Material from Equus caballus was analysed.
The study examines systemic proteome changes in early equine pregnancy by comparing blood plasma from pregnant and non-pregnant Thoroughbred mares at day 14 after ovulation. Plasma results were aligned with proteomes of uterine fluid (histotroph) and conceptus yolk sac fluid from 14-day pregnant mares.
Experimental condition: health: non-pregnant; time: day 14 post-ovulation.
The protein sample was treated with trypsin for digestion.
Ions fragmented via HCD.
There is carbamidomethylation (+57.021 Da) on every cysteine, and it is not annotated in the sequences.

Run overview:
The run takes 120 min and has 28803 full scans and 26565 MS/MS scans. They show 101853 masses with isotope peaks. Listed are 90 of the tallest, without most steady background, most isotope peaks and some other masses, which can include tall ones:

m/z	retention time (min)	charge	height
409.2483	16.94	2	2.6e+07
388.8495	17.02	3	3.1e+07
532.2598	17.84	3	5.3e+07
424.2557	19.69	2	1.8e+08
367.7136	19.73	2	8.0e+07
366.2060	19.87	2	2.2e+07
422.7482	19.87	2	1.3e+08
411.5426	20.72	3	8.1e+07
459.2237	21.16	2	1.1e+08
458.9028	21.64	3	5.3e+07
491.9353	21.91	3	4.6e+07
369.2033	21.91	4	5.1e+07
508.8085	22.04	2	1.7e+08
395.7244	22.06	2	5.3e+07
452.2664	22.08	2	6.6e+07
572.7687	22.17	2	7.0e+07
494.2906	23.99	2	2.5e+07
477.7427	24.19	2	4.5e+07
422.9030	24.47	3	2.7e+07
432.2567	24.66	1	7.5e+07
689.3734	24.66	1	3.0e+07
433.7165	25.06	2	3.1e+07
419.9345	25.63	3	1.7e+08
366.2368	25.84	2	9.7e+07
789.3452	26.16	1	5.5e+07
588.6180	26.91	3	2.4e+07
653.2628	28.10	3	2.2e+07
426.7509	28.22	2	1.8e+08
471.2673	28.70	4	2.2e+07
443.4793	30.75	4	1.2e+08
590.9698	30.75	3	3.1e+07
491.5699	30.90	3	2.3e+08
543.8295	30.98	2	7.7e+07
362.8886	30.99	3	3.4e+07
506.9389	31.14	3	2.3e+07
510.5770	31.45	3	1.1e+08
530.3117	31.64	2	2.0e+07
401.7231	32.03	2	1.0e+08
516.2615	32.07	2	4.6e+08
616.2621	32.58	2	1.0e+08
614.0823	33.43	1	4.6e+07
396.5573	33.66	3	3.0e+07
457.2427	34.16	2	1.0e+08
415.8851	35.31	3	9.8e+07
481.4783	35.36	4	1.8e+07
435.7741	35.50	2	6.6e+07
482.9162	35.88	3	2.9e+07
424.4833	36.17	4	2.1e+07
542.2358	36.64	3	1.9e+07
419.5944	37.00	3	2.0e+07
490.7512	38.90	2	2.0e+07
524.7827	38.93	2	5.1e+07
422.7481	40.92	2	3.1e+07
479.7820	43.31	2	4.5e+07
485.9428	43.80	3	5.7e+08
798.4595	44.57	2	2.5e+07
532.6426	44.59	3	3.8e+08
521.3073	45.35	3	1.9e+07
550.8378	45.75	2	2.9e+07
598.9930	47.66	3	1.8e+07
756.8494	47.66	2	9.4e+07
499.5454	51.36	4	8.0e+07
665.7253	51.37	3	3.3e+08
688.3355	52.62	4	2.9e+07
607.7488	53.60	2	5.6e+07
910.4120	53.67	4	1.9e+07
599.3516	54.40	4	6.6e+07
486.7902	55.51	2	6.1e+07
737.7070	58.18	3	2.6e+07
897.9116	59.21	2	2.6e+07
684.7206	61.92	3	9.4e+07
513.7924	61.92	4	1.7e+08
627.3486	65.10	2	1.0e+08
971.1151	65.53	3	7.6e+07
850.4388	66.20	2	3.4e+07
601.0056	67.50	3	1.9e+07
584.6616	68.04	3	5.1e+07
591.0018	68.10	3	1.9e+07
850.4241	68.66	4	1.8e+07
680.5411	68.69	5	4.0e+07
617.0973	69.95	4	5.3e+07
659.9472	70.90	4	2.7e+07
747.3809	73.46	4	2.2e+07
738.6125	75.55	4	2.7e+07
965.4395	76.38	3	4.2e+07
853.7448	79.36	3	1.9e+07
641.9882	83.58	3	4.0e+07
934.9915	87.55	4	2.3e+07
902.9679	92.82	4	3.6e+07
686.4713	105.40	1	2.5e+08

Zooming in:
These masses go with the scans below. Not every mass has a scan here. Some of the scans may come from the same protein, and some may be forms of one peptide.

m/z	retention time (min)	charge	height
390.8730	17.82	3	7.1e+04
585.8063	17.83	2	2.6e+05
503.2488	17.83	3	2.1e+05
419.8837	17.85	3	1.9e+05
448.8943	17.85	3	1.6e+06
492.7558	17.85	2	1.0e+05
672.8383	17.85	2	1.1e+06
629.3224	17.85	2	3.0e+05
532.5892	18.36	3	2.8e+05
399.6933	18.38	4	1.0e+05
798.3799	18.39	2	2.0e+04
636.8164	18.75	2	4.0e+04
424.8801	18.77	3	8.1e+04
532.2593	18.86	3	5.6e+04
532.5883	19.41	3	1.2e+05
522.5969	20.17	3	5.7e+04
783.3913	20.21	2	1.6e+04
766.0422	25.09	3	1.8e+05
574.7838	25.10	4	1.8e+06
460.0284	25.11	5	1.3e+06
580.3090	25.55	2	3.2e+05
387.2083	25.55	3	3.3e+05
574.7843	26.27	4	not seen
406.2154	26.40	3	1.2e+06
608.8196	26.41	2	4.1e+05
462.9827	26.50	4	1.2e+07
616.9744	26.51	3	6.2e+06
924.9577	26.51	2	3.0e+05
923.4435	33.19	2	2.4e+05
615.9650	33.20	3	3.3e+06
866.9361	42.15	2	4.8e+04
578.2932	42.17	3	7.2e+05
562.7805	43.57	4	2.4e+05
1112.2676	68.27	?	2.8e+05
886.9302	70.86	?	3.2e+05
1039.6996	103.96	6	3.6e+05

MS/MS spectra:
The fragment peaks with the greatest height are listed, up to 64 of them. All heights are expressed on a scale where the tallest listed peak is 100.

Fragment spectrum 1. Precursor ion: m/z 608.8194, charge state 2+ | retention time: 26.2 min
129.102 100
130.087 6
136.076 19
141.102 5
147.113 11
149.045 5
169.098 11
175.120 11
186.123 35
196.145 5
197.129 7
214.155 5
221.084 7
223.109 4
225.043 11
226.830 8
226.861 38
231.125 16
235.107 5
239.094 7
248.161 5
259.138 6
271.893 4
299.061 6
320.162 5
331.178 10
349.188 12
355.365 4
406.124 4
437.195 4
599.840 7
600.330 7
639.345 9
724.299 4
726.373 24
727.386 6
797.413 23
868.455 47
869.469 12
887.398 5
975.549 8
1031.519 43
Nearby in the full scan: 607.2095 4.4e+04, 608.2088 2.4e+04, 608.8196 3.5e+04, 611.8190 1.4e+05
Assigned peaks: imm. Y at 136.076, b2-NH3 at 169.098, y1 at 175.120, b2 at 186.123, int YA at 235.107, y2-NH3 at 259.138, b3-H2O at 331.178, b3 at 349.188, y5 at 639.345, y6 at 726.373, y7 at 797.413, y8 at 868.455, y9 at 1031.519
Top candidate: GKYAASSYLTR
Assignment confidence: 0.99

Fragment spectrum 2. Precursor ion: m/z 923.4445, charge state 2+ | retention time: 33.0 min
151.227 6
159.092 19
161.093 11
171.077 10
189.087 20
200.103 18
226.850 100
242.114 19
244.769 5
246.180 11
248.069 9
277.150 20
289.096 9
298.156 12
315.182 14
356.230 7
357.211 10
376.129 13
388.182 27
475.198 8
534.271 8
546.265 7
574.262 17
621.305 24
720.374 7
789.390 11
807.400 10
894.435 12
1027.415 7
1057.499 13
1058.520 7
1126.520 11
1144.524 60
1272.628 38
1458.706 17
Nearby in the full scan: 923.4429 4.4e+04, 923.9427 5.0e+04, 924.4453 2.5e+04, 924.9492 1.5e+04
Assigned peaks: imm. W at 159.092, a2 at 161.093, b2-H2O at 171.077, b2 at 189.087, int AQ at 200.103, b3-H2O at 242.114, y2 at 246.180, int SC at 248.069, int CQ at 289.096, int WK at 315.182, y3-H2O at 356.230, y3-NH3 at 357.211, int SCQ at 376.129, b4 at 388.182, int VSCQ at 475.198, y4 at 534.271, a5 at 546.265, b5 at 574.262, y5 at 621.305, y6 at 720.374, b7 at 789.390, y7 at 807.400, y8 at 894.435, y9 at 1057.499, b10 at 1126.520, y10 at 1144.524, y11 at 1272.628, y12 at 1458.706
Top candidate: TSAQWKSYSSVSCQVK
Assignment confidence: 0.99

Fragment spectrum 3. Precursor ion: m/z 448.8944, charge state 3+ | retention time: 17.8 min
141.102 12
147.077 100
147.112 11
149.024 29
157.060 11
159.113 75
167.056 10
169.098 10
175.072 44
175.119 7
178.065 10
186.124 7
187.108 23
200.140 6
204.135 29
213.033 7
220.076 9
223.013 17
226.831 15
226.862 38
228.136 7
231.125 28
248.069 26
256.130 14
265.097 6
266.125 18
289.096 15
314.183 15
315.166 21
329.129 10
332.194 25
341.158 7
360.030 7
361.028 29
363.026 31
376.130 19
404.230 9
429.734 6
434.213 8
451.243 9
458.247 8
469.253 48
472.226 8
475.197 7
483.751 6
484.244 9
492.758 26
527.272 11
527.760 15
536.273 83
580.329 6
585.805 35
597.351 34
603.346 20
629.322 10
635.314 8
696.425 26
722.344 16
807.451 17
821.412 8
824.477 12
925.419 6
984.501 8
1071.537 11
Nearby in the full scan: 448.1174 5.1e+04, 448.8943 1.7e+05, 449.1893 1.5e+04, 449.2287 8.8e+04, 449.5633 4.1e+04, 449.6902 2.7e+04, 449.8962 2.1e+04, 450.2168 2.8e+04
Assigned peaks: a2 at 147.077, y1 at 147.112, b2-H2O at 157.060, b2 at 175.072, y2-H2O at 186.124, y2-NH3 at 187.108, int QV-CO at 200.140, y2 at 204.135, int SC-CO at 220.076, int QV at 228.136, int SC at 248.069, b3-H2O at 256.130, int HQ at 266.125, int CQ at 289.096, y3-H2O at 314.183, y3-NH3 at 315.166, y3 at 332.194, int SCQ at 376.130, y7-NH3 2+ at 404.230, y4-H2O at 451.243, y4 at 469.253, int VSCQ at 475.197, y8-NH3 2+ at 484.244, y8 2+ at 492.758, y9-H2O 2+ at 527.272, y9-NH3 2+ at 527.760, y9 2+ at 536.273, y10 2+ at 585.805, y5 at 597.351, y11 2+ at 629.322, y7-NH3 at 807.451, y7 at 824.477, y8 at 984.501, y9 at 1071.537
Top candidate: SSVSCQVKHQGK
Assignment confidence: 0.99

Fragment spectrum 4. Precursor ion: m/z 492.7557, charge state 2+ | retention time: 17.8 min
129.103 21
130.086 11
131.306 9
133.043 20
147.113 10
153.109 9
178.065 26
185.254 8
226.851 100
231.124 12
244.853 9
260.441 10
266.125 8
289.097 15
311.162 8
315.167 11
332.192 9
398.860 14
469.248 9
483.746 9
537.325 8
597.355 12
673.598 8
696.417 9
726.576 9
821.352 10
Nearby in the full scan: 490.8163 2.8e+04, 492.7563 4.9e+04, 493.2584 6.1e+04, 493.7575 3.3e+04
Compared with scan 3, the neutral mass is about 360.16 Da lighter. The two peak together, so the shorter may have broken off the longer in the ion source. The peaks in common include scan 3's y1, y3, y4 and y5.
Assigned peaks: y1-H2O at 129.103, y1-NH3 at 130.086, a1 at 133.043, y1 at 147.113, b2 at 289.097, y3-NH3 at 315.167, y3 at 332.192, y4 at 469.248, precursor-H2O 2+ at 483.746, y5 at 597.355, y6 at 696.417
Top candidate: CQVKHQGK
Assignment confidence: 0.99

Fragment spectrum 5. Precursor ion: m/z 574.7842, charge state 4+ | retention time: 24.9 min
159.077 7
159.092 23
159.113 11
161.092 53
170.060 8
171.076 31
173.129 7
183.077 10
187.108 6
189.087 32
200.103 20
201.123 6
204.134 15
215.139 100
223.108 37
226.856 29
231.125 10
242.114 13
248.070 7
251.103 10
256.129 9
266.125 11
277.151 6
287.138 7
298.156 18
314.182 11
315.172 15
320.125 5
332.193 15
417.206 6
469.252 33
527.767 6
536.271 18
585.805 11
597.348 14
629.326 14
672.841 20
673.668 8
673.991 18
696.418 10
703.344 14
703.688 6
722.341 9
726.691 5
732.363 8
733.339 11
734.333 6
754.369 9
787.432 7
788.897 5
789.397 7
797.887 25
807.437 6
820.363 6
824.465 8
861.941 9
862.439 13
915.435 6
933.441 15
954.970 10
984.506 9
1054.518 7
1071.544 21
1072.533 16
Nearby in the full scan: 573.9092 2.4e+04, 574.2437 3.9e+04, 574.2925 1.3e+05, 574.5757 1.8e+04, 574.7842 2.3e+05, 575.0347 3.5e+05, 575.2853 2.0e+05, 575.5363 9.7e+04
Compared with scan 2, this peptide measures about 450.23 Da heavier. Recurring here: that scan's b2 and b7. Moved by the same mass: that scan's y2 to 696.418 (y6 here), y4 to 984.506 (y8 here), y5 to 1071.544 (y9 here).
Assigned peaks: int SA at 159.077, imm. W at 159.092, a2 at 161.092, b2-H2O at 171.076, y2-NH3 at 187.108, b2 at 189.087, int AQ at 200.103, y2 at 204.134, int SY-CO at 223.108, b3-H2O at 242.114, int SC at 248.070, int SY at 251.103, int HQ at 266.125, y3-H2O at 314.182, y3-NH3 at 315.172, y3 at 332.193, y4 at 469.252, y9-NH3 2+ at 527.767, y9 2+ at 536.271, y10 2+ at 585.805, y5 at 597.348, y11 2+ at 629.326, y12 2+ at 672.841, y6 at 696.418, y18 3+ at 703.344, y19 3+ at 732.363, y13 2+ at 754.369, b7 at 789.397, y14 2+ at 797.887, y7-NH3 at 807.437, y7 at 824.465, y15 2+ at 861.941, y15 2+ 13C at 862.439, y16 2+ at 954.970, y8 at 984.506, y18 2+ at 1054.518, y9 at 1071.544
Top candidate: TSAQWKSYSSVSCQVKHQGK
Assignment confidence: 0.99

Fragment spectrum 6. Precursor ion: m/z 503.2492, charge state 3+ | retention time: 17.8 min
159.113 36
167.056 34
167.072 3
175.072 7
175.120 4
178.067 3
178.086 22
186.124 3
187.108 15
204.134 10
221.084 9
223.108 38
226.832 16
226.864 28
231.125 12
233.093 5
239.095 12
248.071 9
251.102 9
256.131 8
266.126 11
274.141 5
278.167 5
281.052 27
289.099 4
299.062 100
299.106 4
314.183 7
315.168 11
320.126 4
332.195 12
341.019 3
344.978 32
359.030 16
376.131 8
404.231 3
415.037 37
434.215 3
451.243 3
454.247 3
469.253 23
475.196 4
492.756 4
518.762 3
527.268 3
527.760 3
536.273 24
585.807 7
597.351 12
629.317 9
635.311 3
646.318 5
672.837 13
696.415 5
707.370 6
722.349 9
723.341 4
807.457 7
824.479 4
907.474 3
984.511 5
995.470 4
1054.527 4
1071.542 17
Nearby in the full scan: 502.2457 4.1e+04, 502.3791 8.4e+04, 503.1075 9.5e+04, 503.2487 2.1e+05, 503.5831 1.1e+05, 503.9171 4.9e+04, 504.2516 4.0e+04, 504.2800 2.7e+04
Relative to scan 3, the neutral mass is about 163.06 Da heavier. The two peak together, so the shorter may have broken off the longer in the ion source. Recurring here: that scan's y5, y7, y8, y8 2+, y9, y9 2+, y10 2+ and y11 2+.
Assigned peaks: y2-H2O at 186.124, y2-NH3 at 187.108, y2 at 204.134, a2 at 223.108, b2-H2O at 233.093, b2 at 251.102, int SSV-H2O at 256.131, int SSV at 274.141, y3-H2O at 314.183, y3-NH3 at 315.168, b3-H2O at 320.126, y3 at 332.195, int SCQ at 376.131, y7-NH3 2+ at 404.231, y4-H2O at 451.243, y4 at 469.253, int VSCQ at 475.196, y8 2+ at 492.756, y9-H2O 2+ at 527.268, y9-NH3 2+ at 527.760, y9 2+ at 536.273, y10 2+ at 585.807, y5 at 597.351, y11 2+ at 629.317, y12 2+ at 672.837, y6 at 696.415, y7-NH3 at 807.457, y7 at 824.479, y8 at 984.511, y9-NH3 at 1054.527, y9 at 1071.542
Top candidate: YSSVSCQVKHQGK
Assignment confidence: 0.99

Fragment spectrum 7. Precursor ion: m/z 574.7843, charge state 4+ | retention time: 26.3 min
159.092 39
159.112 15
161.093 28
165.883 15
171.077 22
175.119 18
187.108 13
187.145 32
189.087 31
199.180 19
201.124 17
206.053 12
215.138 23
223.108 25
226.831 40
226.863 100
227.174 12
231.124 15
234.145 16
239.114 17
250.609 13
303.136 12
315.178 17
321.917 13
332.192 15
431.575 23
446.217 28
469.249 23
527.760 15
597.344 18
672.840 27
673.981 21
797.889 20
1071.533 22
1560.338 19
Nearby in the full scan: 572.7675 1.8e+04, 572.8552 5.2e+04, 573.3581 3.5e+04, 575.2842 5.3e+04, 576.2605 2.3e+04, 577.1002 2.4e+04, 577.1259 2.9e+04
Same precursor as scan 5. Shared peaks include scan 5's b2, y3, y4, y5, y9, y12 2+ and y14 2+.
Assigned peaks: imm. W at 159.092, a2 at 161.093, b2-H2O at 171.077, y2-NH3 at 187.108, b2 at 189.087, y3 at 332.192, y4 at 469.249, y9-NH3 2+ at 527.760, y5 at 597.344, y12 2+ at 672.840, y14 2+ at 797.889, y9 at 1071.533
Top candidate: TSAQWKSYSSVSCQVKHQGK
Assignment confidence: 0.90

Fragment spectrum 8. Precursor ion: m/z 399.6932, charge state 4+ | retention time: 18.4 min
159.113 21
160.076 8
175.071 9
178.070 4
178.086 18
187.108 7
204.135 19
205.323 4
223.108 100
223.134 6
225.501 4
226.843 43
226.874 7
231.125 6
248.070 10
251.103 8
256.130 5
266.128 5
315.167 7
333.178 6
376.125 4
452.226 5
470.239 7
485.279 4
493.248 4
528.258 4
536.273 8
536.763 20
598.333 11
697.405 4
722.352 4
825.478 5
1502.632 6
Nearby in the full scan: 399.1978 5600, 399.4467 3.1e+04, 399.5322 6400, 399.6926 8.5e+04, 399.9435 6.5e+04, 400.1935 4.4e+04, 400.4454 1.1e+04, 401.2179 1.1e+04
Assigned peaks: int SS at 175.071, y2-NH3 at 187.108, y2 at 204.135, a2 at 223.108, int SC at 248.070, b2 at 251.103, y3-H2O at 315.167, y3 at 333.178, y4-H2O at 452.226, y4 at 470.239, y8 2+ at 493.248, y9-NH3 2+ at 528.258, y9 2+ at 536.763, y5 at 598.333, y6 at 697.405
Top candidate: SYSSVSCQVKHQ[Deamidated]GK
Assignment confidence: 0.99

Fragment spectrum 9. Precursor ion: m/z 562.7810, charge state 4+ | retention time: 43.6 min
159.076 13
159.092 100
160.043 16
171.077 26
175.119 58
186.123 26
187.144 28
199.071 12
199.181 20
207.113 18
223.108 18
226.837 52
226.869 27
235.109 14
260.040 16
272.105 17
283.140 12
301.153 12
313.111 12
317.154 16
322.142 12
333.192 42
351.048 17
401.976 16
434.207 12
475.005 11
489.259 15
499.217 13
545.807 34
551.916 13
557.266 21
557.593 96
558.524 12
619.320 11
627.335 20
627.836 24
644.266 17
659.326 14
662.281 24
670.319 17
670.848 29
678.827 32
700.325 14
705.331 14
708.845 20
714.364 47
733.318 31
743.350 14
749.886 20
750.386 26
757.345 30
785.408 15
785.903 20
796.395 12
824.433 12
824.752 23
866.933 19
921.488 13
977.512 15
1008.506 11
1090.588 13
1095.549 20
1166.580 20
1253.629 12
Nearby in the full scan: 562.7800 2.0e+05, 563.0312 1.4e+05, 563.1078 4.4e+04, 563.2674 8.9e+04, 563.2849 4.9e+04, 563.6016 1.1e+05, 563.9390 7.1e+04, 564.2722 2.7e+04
Assigned peaks: imm. W at 159.092, b2-NH3 at 199.071, y5-H2O 2+ at 301.153, b3-H2O at 313.111, y2 at 333.192, y8 2+ at 489.259, b5-NH3 at 499.217, y9 2+ at 545.807, precursor-NH3 4+ at 558.524, y5 at 619.320, y10 2+ at 627.335, y10 2+ 13C at 627.836, b6-NH3 at 662.281, y11 2+ at 670.848, y12 2+ at 714.364, b7-NH3 at 733.318, y13 2+ at 749.886, y13 2+ 13C at 750.386, y14 2+ at 785.408, y14 2+ 13C at 785.903, y15 2+ at 866.933, y8 at 977.512, y18-NH3 2+ at 1008.506, y9 at 1090.588
Top candidate: QSN[Deamidated]GKYAASSYLTRTSAQWK
Assignment confidence: 0.90

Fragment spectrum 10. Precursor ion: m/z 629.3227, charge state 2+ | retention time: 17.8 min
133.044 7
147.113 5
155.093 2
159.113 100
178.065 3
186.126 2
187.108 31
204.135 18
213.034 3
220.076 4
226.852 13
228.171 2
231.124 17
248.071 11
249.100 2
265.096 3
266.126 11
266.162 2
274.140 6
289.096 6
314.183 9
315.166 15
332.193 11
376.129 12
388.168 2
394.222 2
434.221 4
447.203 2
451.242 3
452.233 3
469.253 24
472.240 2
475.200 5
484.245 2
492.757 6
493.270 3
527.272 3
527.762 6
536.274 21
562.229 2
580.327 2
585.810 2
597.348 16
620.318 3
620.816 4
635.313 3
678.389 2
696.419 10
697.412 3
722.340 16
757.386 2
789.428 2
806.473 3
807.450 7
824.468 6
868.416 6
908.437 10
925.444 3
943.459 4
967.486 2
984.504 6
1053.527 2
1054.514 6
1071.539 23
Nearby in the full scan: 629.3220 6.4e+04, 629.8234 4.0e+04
Against scan 3, this peptide measures about 87.03 Da lighter. The two peak together, so the shorter may have broken off the longer in the ion source. The peaks in common include scan 3's y4, y5, y7, y8, y8 2+, y9, y9 2+ and y10 2+.
Assigned peaks: imm. C(cam) at 133.044, y1 at 147.113, a2 at 159.113, y2-H2O at 186.126, b2 at 187.108, y2 at 204.135, int SC-CO at 220.076, int VK at 228.171, int SC at 248.071, int HQ at 266.126, int KH at 266.162, b3 at 274.140, int CQ at 289.096, y3-H2O at 314.183, y3-NH3 at 315.166, y3 at 332.193, int SCQ at 376.129, int CQV at 388.168, int KHQ at 394.222, y4-H2O at 451.242, y4 at 469.253, int VSCQ at 475.200, y8-NH3 2+ at 484.245, y8 2+ at 492.757, y9-H2O 2+ at 527.272, b9 2+ at 527.762, y9 2+ at 536.274, b5 at 562.229, y5-NH3 at 580.327, y10 2+ at 585.810, y5 at 597.348, precursor-H2O 2+ at 620.318, precursor-NH3 2+ at 620.816, y6 at 696.419, y7-NH3 at 807.450, y7 at 824.468, b8-H2O at 908.437, y8-NH3 at 967.486, y8 at 984.504, y9-H2O at 1053.527, b9 at 1054.514, y9 at 1071.539
Top candidate: SVSCQVKHQGK
Assignment confidence: 0.99

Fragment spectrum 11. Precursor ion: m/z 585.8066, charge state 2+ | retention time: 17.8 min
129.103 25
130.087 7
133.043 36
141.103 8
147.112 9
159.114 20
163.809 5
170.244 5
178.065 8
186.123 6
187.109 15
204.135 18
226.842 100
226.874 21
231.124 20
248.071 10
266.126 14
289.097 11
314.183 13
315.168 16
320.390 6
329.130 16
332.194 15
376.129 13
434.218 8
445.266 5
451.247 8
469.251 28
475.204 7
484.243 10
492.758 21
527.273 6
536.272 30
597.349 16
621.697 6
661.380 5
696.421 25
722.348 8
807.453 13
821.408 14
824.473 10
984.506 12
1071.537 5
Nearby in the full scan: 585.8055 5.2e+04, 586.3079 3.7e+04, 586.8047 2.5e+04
Relative to scan 10, this peptide measures about 87.03 Da lighter. The two peak together, so the shorter may have broken off the longer in the ion source. Shared peaks include that scan's y4, y5, y6, y7, y8, y8 2+, y9 and y9 2+. Shifted by that mass, divided by the ion's charge: that scan's b3 to 187.109 (b2 here), b5 to 475.204 (b4 here), b9 2+ to 484.243 (b8 2+ here).
Assigned peaks: y1-H2O at 129.103, y1-NH3 at 130.087, imm. C(cam) at 133.043, y1 at 147.112, a2 at 159.114, y2-H2O at 186.123, b2 at 187.109, y2 at 204.135, int SC at 248.071, int HQ at 266.126, int CQ at 289.097, y3-H2O at 314.183, y3-NH3 at 315.168, b3-H2O at 329.130, y3 at 332.194, int SCQ at 376.129, y4 at 469.251, b4 at 475.204, b8 2+ at 484.243, y8 2+ at 492.758, y9-H2O 2+ at 527.273, y9 2+ at 536.272, y5 at 597.349, y6 at 696.421, y7-NH3 at 807.453, b7-H2O at 821.408, y7 at 824.473, y8 at 984.506, y9 at 1071.537
Top candidate: VSCQVKHQGK
Assignment confidence: 0.99

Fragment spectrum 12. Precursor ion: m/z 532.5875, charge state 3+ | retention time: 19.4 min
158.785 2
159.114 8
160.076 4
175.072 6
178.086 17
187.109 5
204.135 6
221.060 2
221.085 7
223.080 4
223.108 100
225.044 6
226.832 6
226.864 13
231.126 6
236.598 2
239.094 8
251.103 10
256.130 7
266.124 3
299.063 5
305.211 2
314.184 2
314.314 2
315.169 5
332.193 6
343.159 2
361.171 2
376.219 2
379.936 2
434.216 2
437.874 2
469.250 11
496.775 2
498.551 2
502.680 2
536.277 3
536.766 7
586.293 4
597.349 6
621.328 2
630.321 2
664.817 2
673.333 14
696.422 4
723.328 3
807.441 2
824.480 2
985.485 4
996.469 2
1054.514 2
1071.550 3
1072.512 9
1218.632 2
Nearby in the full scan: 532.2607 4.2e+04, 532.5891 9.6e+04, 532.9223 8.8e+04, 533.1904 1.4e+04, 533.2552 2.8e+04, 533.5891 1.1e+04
Same neutral mass as scan 8, at another charge. A modification may sit on another residue here, which would move the fragments between the two sites. Recurring here: that scan's b2, y2 and y9 2+.
Assigned peaks: int SS at 175.072, y2-NH3 at 187.109, y2 at 204.135, a2 at 223.108, b2 at 251.103, int HQ at 266.124, y3-H2O at 314.184, y3-NH3 at 315.169, y3 at 332.193, int SSVS at 361.171, y4 at 469.250, y9 2+ at 536.766, y10 2+ at 586.293, y5 at 597.349, y12-NH3 2+ at 664.817, y12 2+ at 673.333, y6 at 696.422, y8 at 985.485, y9-H2O at 1054.514, y9 at 1072.512
Top candidate: SYSSVSCQ[Deamidated]VKHQGK
Assignment confidence: 0.95

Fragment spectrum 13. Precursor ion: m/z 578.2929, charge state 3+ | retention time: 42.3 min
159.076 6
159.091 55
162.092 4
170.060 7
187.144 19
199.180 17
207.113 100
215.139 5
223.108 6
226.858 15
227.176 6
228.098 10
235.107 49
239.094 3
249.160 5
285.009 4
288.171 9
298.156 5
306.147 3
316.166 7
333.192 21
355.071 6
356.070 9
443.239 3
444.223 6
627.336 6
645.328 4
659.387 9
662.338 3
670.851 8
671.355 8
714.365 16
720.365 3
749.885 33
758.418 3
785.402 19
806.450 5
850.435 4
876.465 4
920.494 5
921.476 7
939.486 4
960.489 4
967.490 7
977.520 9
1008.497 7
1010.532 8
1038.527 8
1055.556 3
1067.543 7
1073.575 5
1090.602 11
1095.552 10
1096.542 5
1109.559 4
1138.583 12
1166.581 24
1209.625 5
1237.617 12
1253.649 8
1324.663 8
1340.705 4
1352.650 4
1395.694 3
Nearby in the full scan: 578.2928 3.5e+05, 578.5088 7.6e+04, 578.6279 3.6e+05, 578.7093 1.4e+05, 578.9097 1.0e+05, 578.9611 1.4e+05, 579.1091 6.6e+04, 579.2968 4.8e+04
Relative to scan 9, this peptide measures about 515.24 Da lighter. The peaks in common include scan 9's y2, y8, y9, y10 2+, y11 2+, y12 2+, y13 2+ and y14 2+.
Assigned peaks: int AS at 159.076, imm. W at 159.091, int LT-CO at 187.144, a2 at 207.113, int LT at 215.139, b2 at 235.107, b3 at 306.147, y2-NH3 at 316.166, y2 at 333.192, y3-H2O at 443.239, y3-NH3 at 444.223, y10 2+ at 627.336, y11-NH3 2+ at 662.338, y11 2+ at 670.851, y11 2+ 13C at 671.355, y12 2+ at 714.365, y6 at 720.365, y13 2+ at 749.885, y14 2+ at 785.402, y7 at 876.465, y8-NH3 at 960.489, y8 at 977.520, y9-NH3 at 1073.575, y9 at 1090.602, b10-H2O at 1096.542, y10 at 1253.649, y11 at 1340.705
Top candidate: YAASSYLTRTSAQWK
Assignment confidence: 0.99

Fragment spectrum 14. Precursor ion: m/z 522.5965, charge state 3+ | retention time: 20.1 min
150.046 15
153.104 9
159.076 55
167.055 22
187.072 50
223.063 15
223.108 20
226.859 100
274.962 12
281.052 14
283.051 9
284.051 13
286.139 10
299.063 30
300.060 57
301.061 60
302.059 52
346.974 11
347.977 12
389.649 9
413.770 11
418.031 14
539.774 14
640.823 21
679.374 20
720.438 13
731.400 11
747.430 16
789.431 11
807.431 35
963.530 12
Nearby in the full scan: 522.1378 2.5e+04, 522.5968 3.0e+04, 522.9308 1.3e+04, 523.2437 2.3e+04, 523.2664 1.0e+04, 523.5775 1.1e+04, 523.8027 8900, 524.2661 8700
Assigned peaks: a2 at 159.076, b2 at 187.072, b3 at 286.139, y10 2+ at 539.774, y12 2+ at 640.823, y6 at 679.374, y7-H2O at 789.431, y7 at 807.431, y9 at 963.530
Top candidate: DAVTTDGVQTTRSSK
Assignment confidence: 0.90

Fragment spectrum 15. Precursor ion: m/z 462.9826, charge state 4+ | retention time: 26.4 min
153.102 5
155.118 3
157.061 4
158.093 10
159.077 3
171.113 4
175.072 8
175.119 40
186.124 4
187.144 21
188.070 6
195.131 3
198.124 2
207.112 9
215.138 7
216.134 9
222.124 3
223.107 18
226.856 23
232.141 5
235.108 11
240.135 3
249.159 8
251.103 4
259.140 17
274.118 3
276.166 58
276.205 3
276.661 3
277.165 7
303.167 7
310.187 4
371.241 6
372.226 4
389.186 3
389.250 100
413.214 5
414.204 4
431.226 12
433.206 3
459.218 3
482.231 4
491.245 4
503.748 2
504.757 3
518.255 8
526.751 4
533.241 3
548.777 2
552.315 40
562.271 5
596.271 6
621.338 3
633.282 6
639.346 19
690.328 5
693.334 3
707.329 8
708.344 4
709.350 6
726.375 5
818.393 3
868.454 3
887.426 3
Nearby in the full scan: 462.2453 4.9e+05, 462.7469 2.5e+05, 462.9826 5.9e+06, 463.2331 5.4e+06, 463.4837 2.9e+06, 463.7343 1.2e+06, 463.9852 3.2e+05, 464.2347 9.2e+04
Relative to scan 1, this peptide measures about 632.28 Da heavier. Shared peaks include scan 1's y1, y5, y6 and y8. Moved by the same mass: scan 1's b2 to 818.393 (b8 here).
Assigned peaks: b2-H2O at 157.061, y1-NH3 at 158.093, int AS at 159.077, b2 at 175.072, y1 at 175.119, y3-H2O 2+ at 186.124, int LT-CO at 187.144, y3 2+ at 195.131, int SK-H2O at 198.124, b4-H2O 2+ at 207.112, int LT at 215.138, int SK at 216.134, int SY-CO at 223.107, int YA at 235.108, int SY at 251.103, y2-NH3 at 259.140, y2 at 276.166, y4 2+ at 276.661, b3 at 303.167, y3-H2O at 371.241, y3-NH3 at 372.226, y3 at 389.250, b4-H2O at 413.214, b4-NH3 at 414.204, b4 at 431.226, b13 3+ at 433.206, int KQSN[Deamidated] at 459.218, b9-H2O 2+ at 482.231, b5 at 518.255, b10 2+ at 526.751, y4 at 552.315, b11 2+ at 562.271, y5-H2O at 621.338, b6 at 633.282, y5 at 639.346, y6-NH3 at 709.350, y6 at 726.375, b8 at 818.393, y8 at 868.454
Top candidate: SSKQSN[Deamidated]GKYAASSYLTR
Assignment confidence: 0.98

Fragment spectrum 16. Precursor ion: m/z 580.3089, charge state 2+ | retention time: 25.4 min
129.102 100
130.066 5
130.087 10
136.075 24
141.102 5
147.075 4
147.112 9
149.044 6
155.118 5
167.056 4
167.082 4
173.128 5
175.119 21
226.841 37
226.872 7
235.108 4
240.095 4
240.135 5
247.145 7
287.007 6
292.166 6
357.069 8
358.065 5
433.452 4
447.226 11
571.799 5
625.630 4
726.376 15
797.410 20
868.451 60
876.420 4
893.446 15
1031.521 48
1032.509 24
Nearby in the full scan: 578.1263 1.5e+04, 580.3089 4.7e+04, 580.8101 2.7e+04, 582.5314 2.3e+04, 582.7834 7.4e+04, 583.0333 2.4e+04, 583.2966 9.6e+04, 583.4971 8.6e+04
Against scan 1, this peptide measures about 57.02 Da lighter. Shared peaks include scan 1's y1, y6, y7, y8 and y9. Moved by the same mass: that scan's b3 to 292.166 (b2 here).
Assigned peaks: imm. Y at 136.075, y1 at 175.119, b2 at 292.166, precursor-NH3 2+ at 571.799, y6 at 726.376, y7 at 797.410, y8 at 868.451, y9 at 1031.521
Top candidate: KYAASSYLTR
Assignment confidence: 0.99

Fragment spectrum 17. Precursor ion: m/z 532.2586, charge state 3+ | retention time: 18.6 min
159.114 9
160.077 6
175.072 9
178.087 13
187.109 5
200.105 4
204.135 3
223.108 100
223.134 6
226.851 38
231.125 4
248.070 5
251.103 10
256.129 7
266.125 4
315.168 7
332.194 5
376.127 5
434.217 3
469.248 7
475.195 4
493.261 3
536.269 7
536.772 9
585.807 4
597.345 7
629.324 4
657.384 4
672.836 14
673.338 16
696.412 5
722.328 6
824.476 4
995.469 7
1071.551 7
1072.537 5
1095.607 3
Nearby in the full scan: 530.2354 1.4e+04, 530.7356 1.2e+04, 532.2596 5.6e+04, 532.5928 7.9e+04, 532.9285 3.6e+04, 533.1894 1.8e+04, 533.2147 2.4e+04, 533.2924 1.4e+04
Compared with scan 12, this peptide measures about 0.99 Da lighter. The peaks in common include scan 12's b2, y2, y3, y4, y5 and y6. Shifted by that mass, divided by the ion's charge: that scan's y9 2+ to 536.269, y10 2+ to 585.807, y12 2+ to 672.836.
Assigned peaks: int SS at 175.072, y2-NH3 at 187.109, y2 at 204.135, a2 at 223.108, int SC at 248.070, b2 at 251.103, int HQ at 266.125, y3-NH3 at 315.168, y3 at 332.194, int SCQ at 376.127, y4 at 469.248, int VSCQ at 475.195, y9 2+ at 536.269, y9 2+ 13C at 536.772, y10 2+ at 585.807, y5 at 597.345, y11 2+ at 629.324, y12 2+ at 672.836, y12 2+ 13C at 673.338, y6 at 696.412, y7 at 824.476, y9 at 1071.551
Top candidate: SYSSVSCQVKHQGK
Assignment confidence: 0.99

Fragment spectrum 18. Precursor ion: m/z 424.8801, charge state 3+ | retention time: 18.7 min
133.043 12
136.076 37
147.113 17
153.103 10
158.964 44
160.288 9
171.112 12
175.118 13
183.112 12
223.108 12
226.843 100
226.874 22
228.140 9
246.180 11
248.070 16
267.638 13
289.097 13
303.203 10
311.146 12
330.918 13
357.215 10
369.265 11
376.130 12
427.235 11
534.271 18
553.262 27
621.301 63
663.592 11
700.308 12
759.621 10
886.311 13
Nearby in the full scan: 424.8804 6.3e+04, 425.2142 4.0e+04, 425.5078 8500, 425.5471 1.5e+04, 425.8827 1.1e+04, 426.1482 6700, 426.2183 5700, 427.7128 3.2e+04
Compared with scan 2, the neutral mass is about 573.26 Da lighter. Recurring here: scan 2's y2, y4 and y5. Moved by the same mass: that scan's b10 to 553.262 (b5 here), y6 to 147.113 (y1 here).
Assigned peaks: imm. C(cam) at 133.043, imm. Y at 136.076, y1 at 147.113, y2 at 246.180, y4 2+ at 267.638, y3-NH3 at 357.215, int SCQ at 376.130, y4 at 534.271, b5 at 553.262, y5 at 621.301
Top candidate: KSYSSVSCQVK
Assignment confidence: 0.99

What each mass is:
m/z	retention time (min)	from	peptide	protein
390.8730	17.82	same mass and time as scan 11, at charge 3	VSCQVKHQGK	IGL
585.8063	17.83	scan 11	VSCQVKHQGK	IGL
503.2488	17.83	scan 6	YSSVSCQVKHQGK	IGL
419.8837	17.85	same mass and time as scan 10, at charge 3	SVSCQVKHQGK	IGL
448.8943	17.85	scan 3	SSVSCQVKHQGK	IGL
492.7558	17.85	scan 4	CQVKHQGK	IGL
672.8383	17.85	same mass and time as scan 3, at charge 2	SSVSCQVKHQGK	IGL
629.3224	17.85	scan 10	SVSCQVKHQGK	IGL
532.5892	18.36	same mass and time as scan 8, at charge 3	SYSSVSCQVKHQ[Deamidated]GK	IGL
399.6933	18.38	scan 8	SYSSVSCQVKHQ[Deamidated]GK	IGL
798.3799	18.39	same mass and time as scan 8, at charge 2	SYSSVSCQVKHQ[Deamidated]GK	IGL
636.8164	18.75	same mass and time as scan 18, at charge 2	KSYSSVSCQVK	IGL
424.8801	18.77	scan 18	KSYSSVSCQVK	IGL
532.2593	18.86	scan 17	SYSSVSCQVKHQGK	IGL
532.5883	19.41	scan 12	SYSSVSCQ[Deamidated]VKHQGK	IGL
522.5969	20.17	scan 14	DAVTTDGVQTTRSSK	IGL
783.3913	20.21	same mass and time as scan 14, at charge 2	DAVTTDGVQTTRSSK	IGL
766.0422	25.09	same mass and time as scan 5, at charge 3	TSAQWKSYSSVSCQVKHQGK	IGL
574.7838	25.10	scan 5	TSAQWKSYSSVSCQVKHQGK	IGL
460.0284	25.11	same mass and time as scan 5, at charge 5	TSAQWKSYSSVSCQVKHQGK	IGL
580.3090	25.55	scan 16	KYAASSYLTR	IGL
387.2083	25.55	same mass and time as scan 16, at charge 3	KYAASSYLTR	IGL
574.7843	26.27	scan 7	TSAQWKSYSSVSCQVKHQGK	IGL
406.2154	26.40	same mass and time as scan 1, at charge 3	GKYAASSYLTR	IGL
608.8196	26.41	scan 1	GKYAASSYLTR	IGL
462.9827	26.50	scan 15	SSKQSN[Deamidated]GKYAASSYLTR	IGL
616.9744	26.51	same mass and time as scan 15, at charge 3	SSKQSN[Deamidated]GKYAASSYLTR	IGL
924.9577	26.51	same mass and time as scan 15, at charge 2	SSKQSN[Deamidated]GKYAASSYLTR	IGL
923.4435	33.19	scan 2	TSAQWKSYSSVSCQVK	IGL
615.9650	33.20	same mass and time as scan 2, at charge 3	TSAQWKSYSSVSCQVK	IGL
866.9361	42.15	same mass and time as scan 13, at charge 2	YAASSYLTRTSAQWK	IGL
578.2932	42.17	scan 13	YAASSYLTRTSAQWK	IGL
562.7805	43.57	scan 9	QSN[Deamidated]GKYAASSYLTRTSAQWK	IGL
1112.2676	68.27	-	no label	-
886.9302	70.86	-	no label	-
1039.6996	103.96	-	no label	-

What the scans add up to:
- Scans 1, 2, 3, 4, 5, 6, 7, 8, 9, 10, 11, 12, 13, 14, 15, 16, 17 and 18: 15 peptides of Immmunoglobulin lambda light chain variable region (IGL, A0A0A1E6K4). These scans cover residues 176-224 of its 225 residues.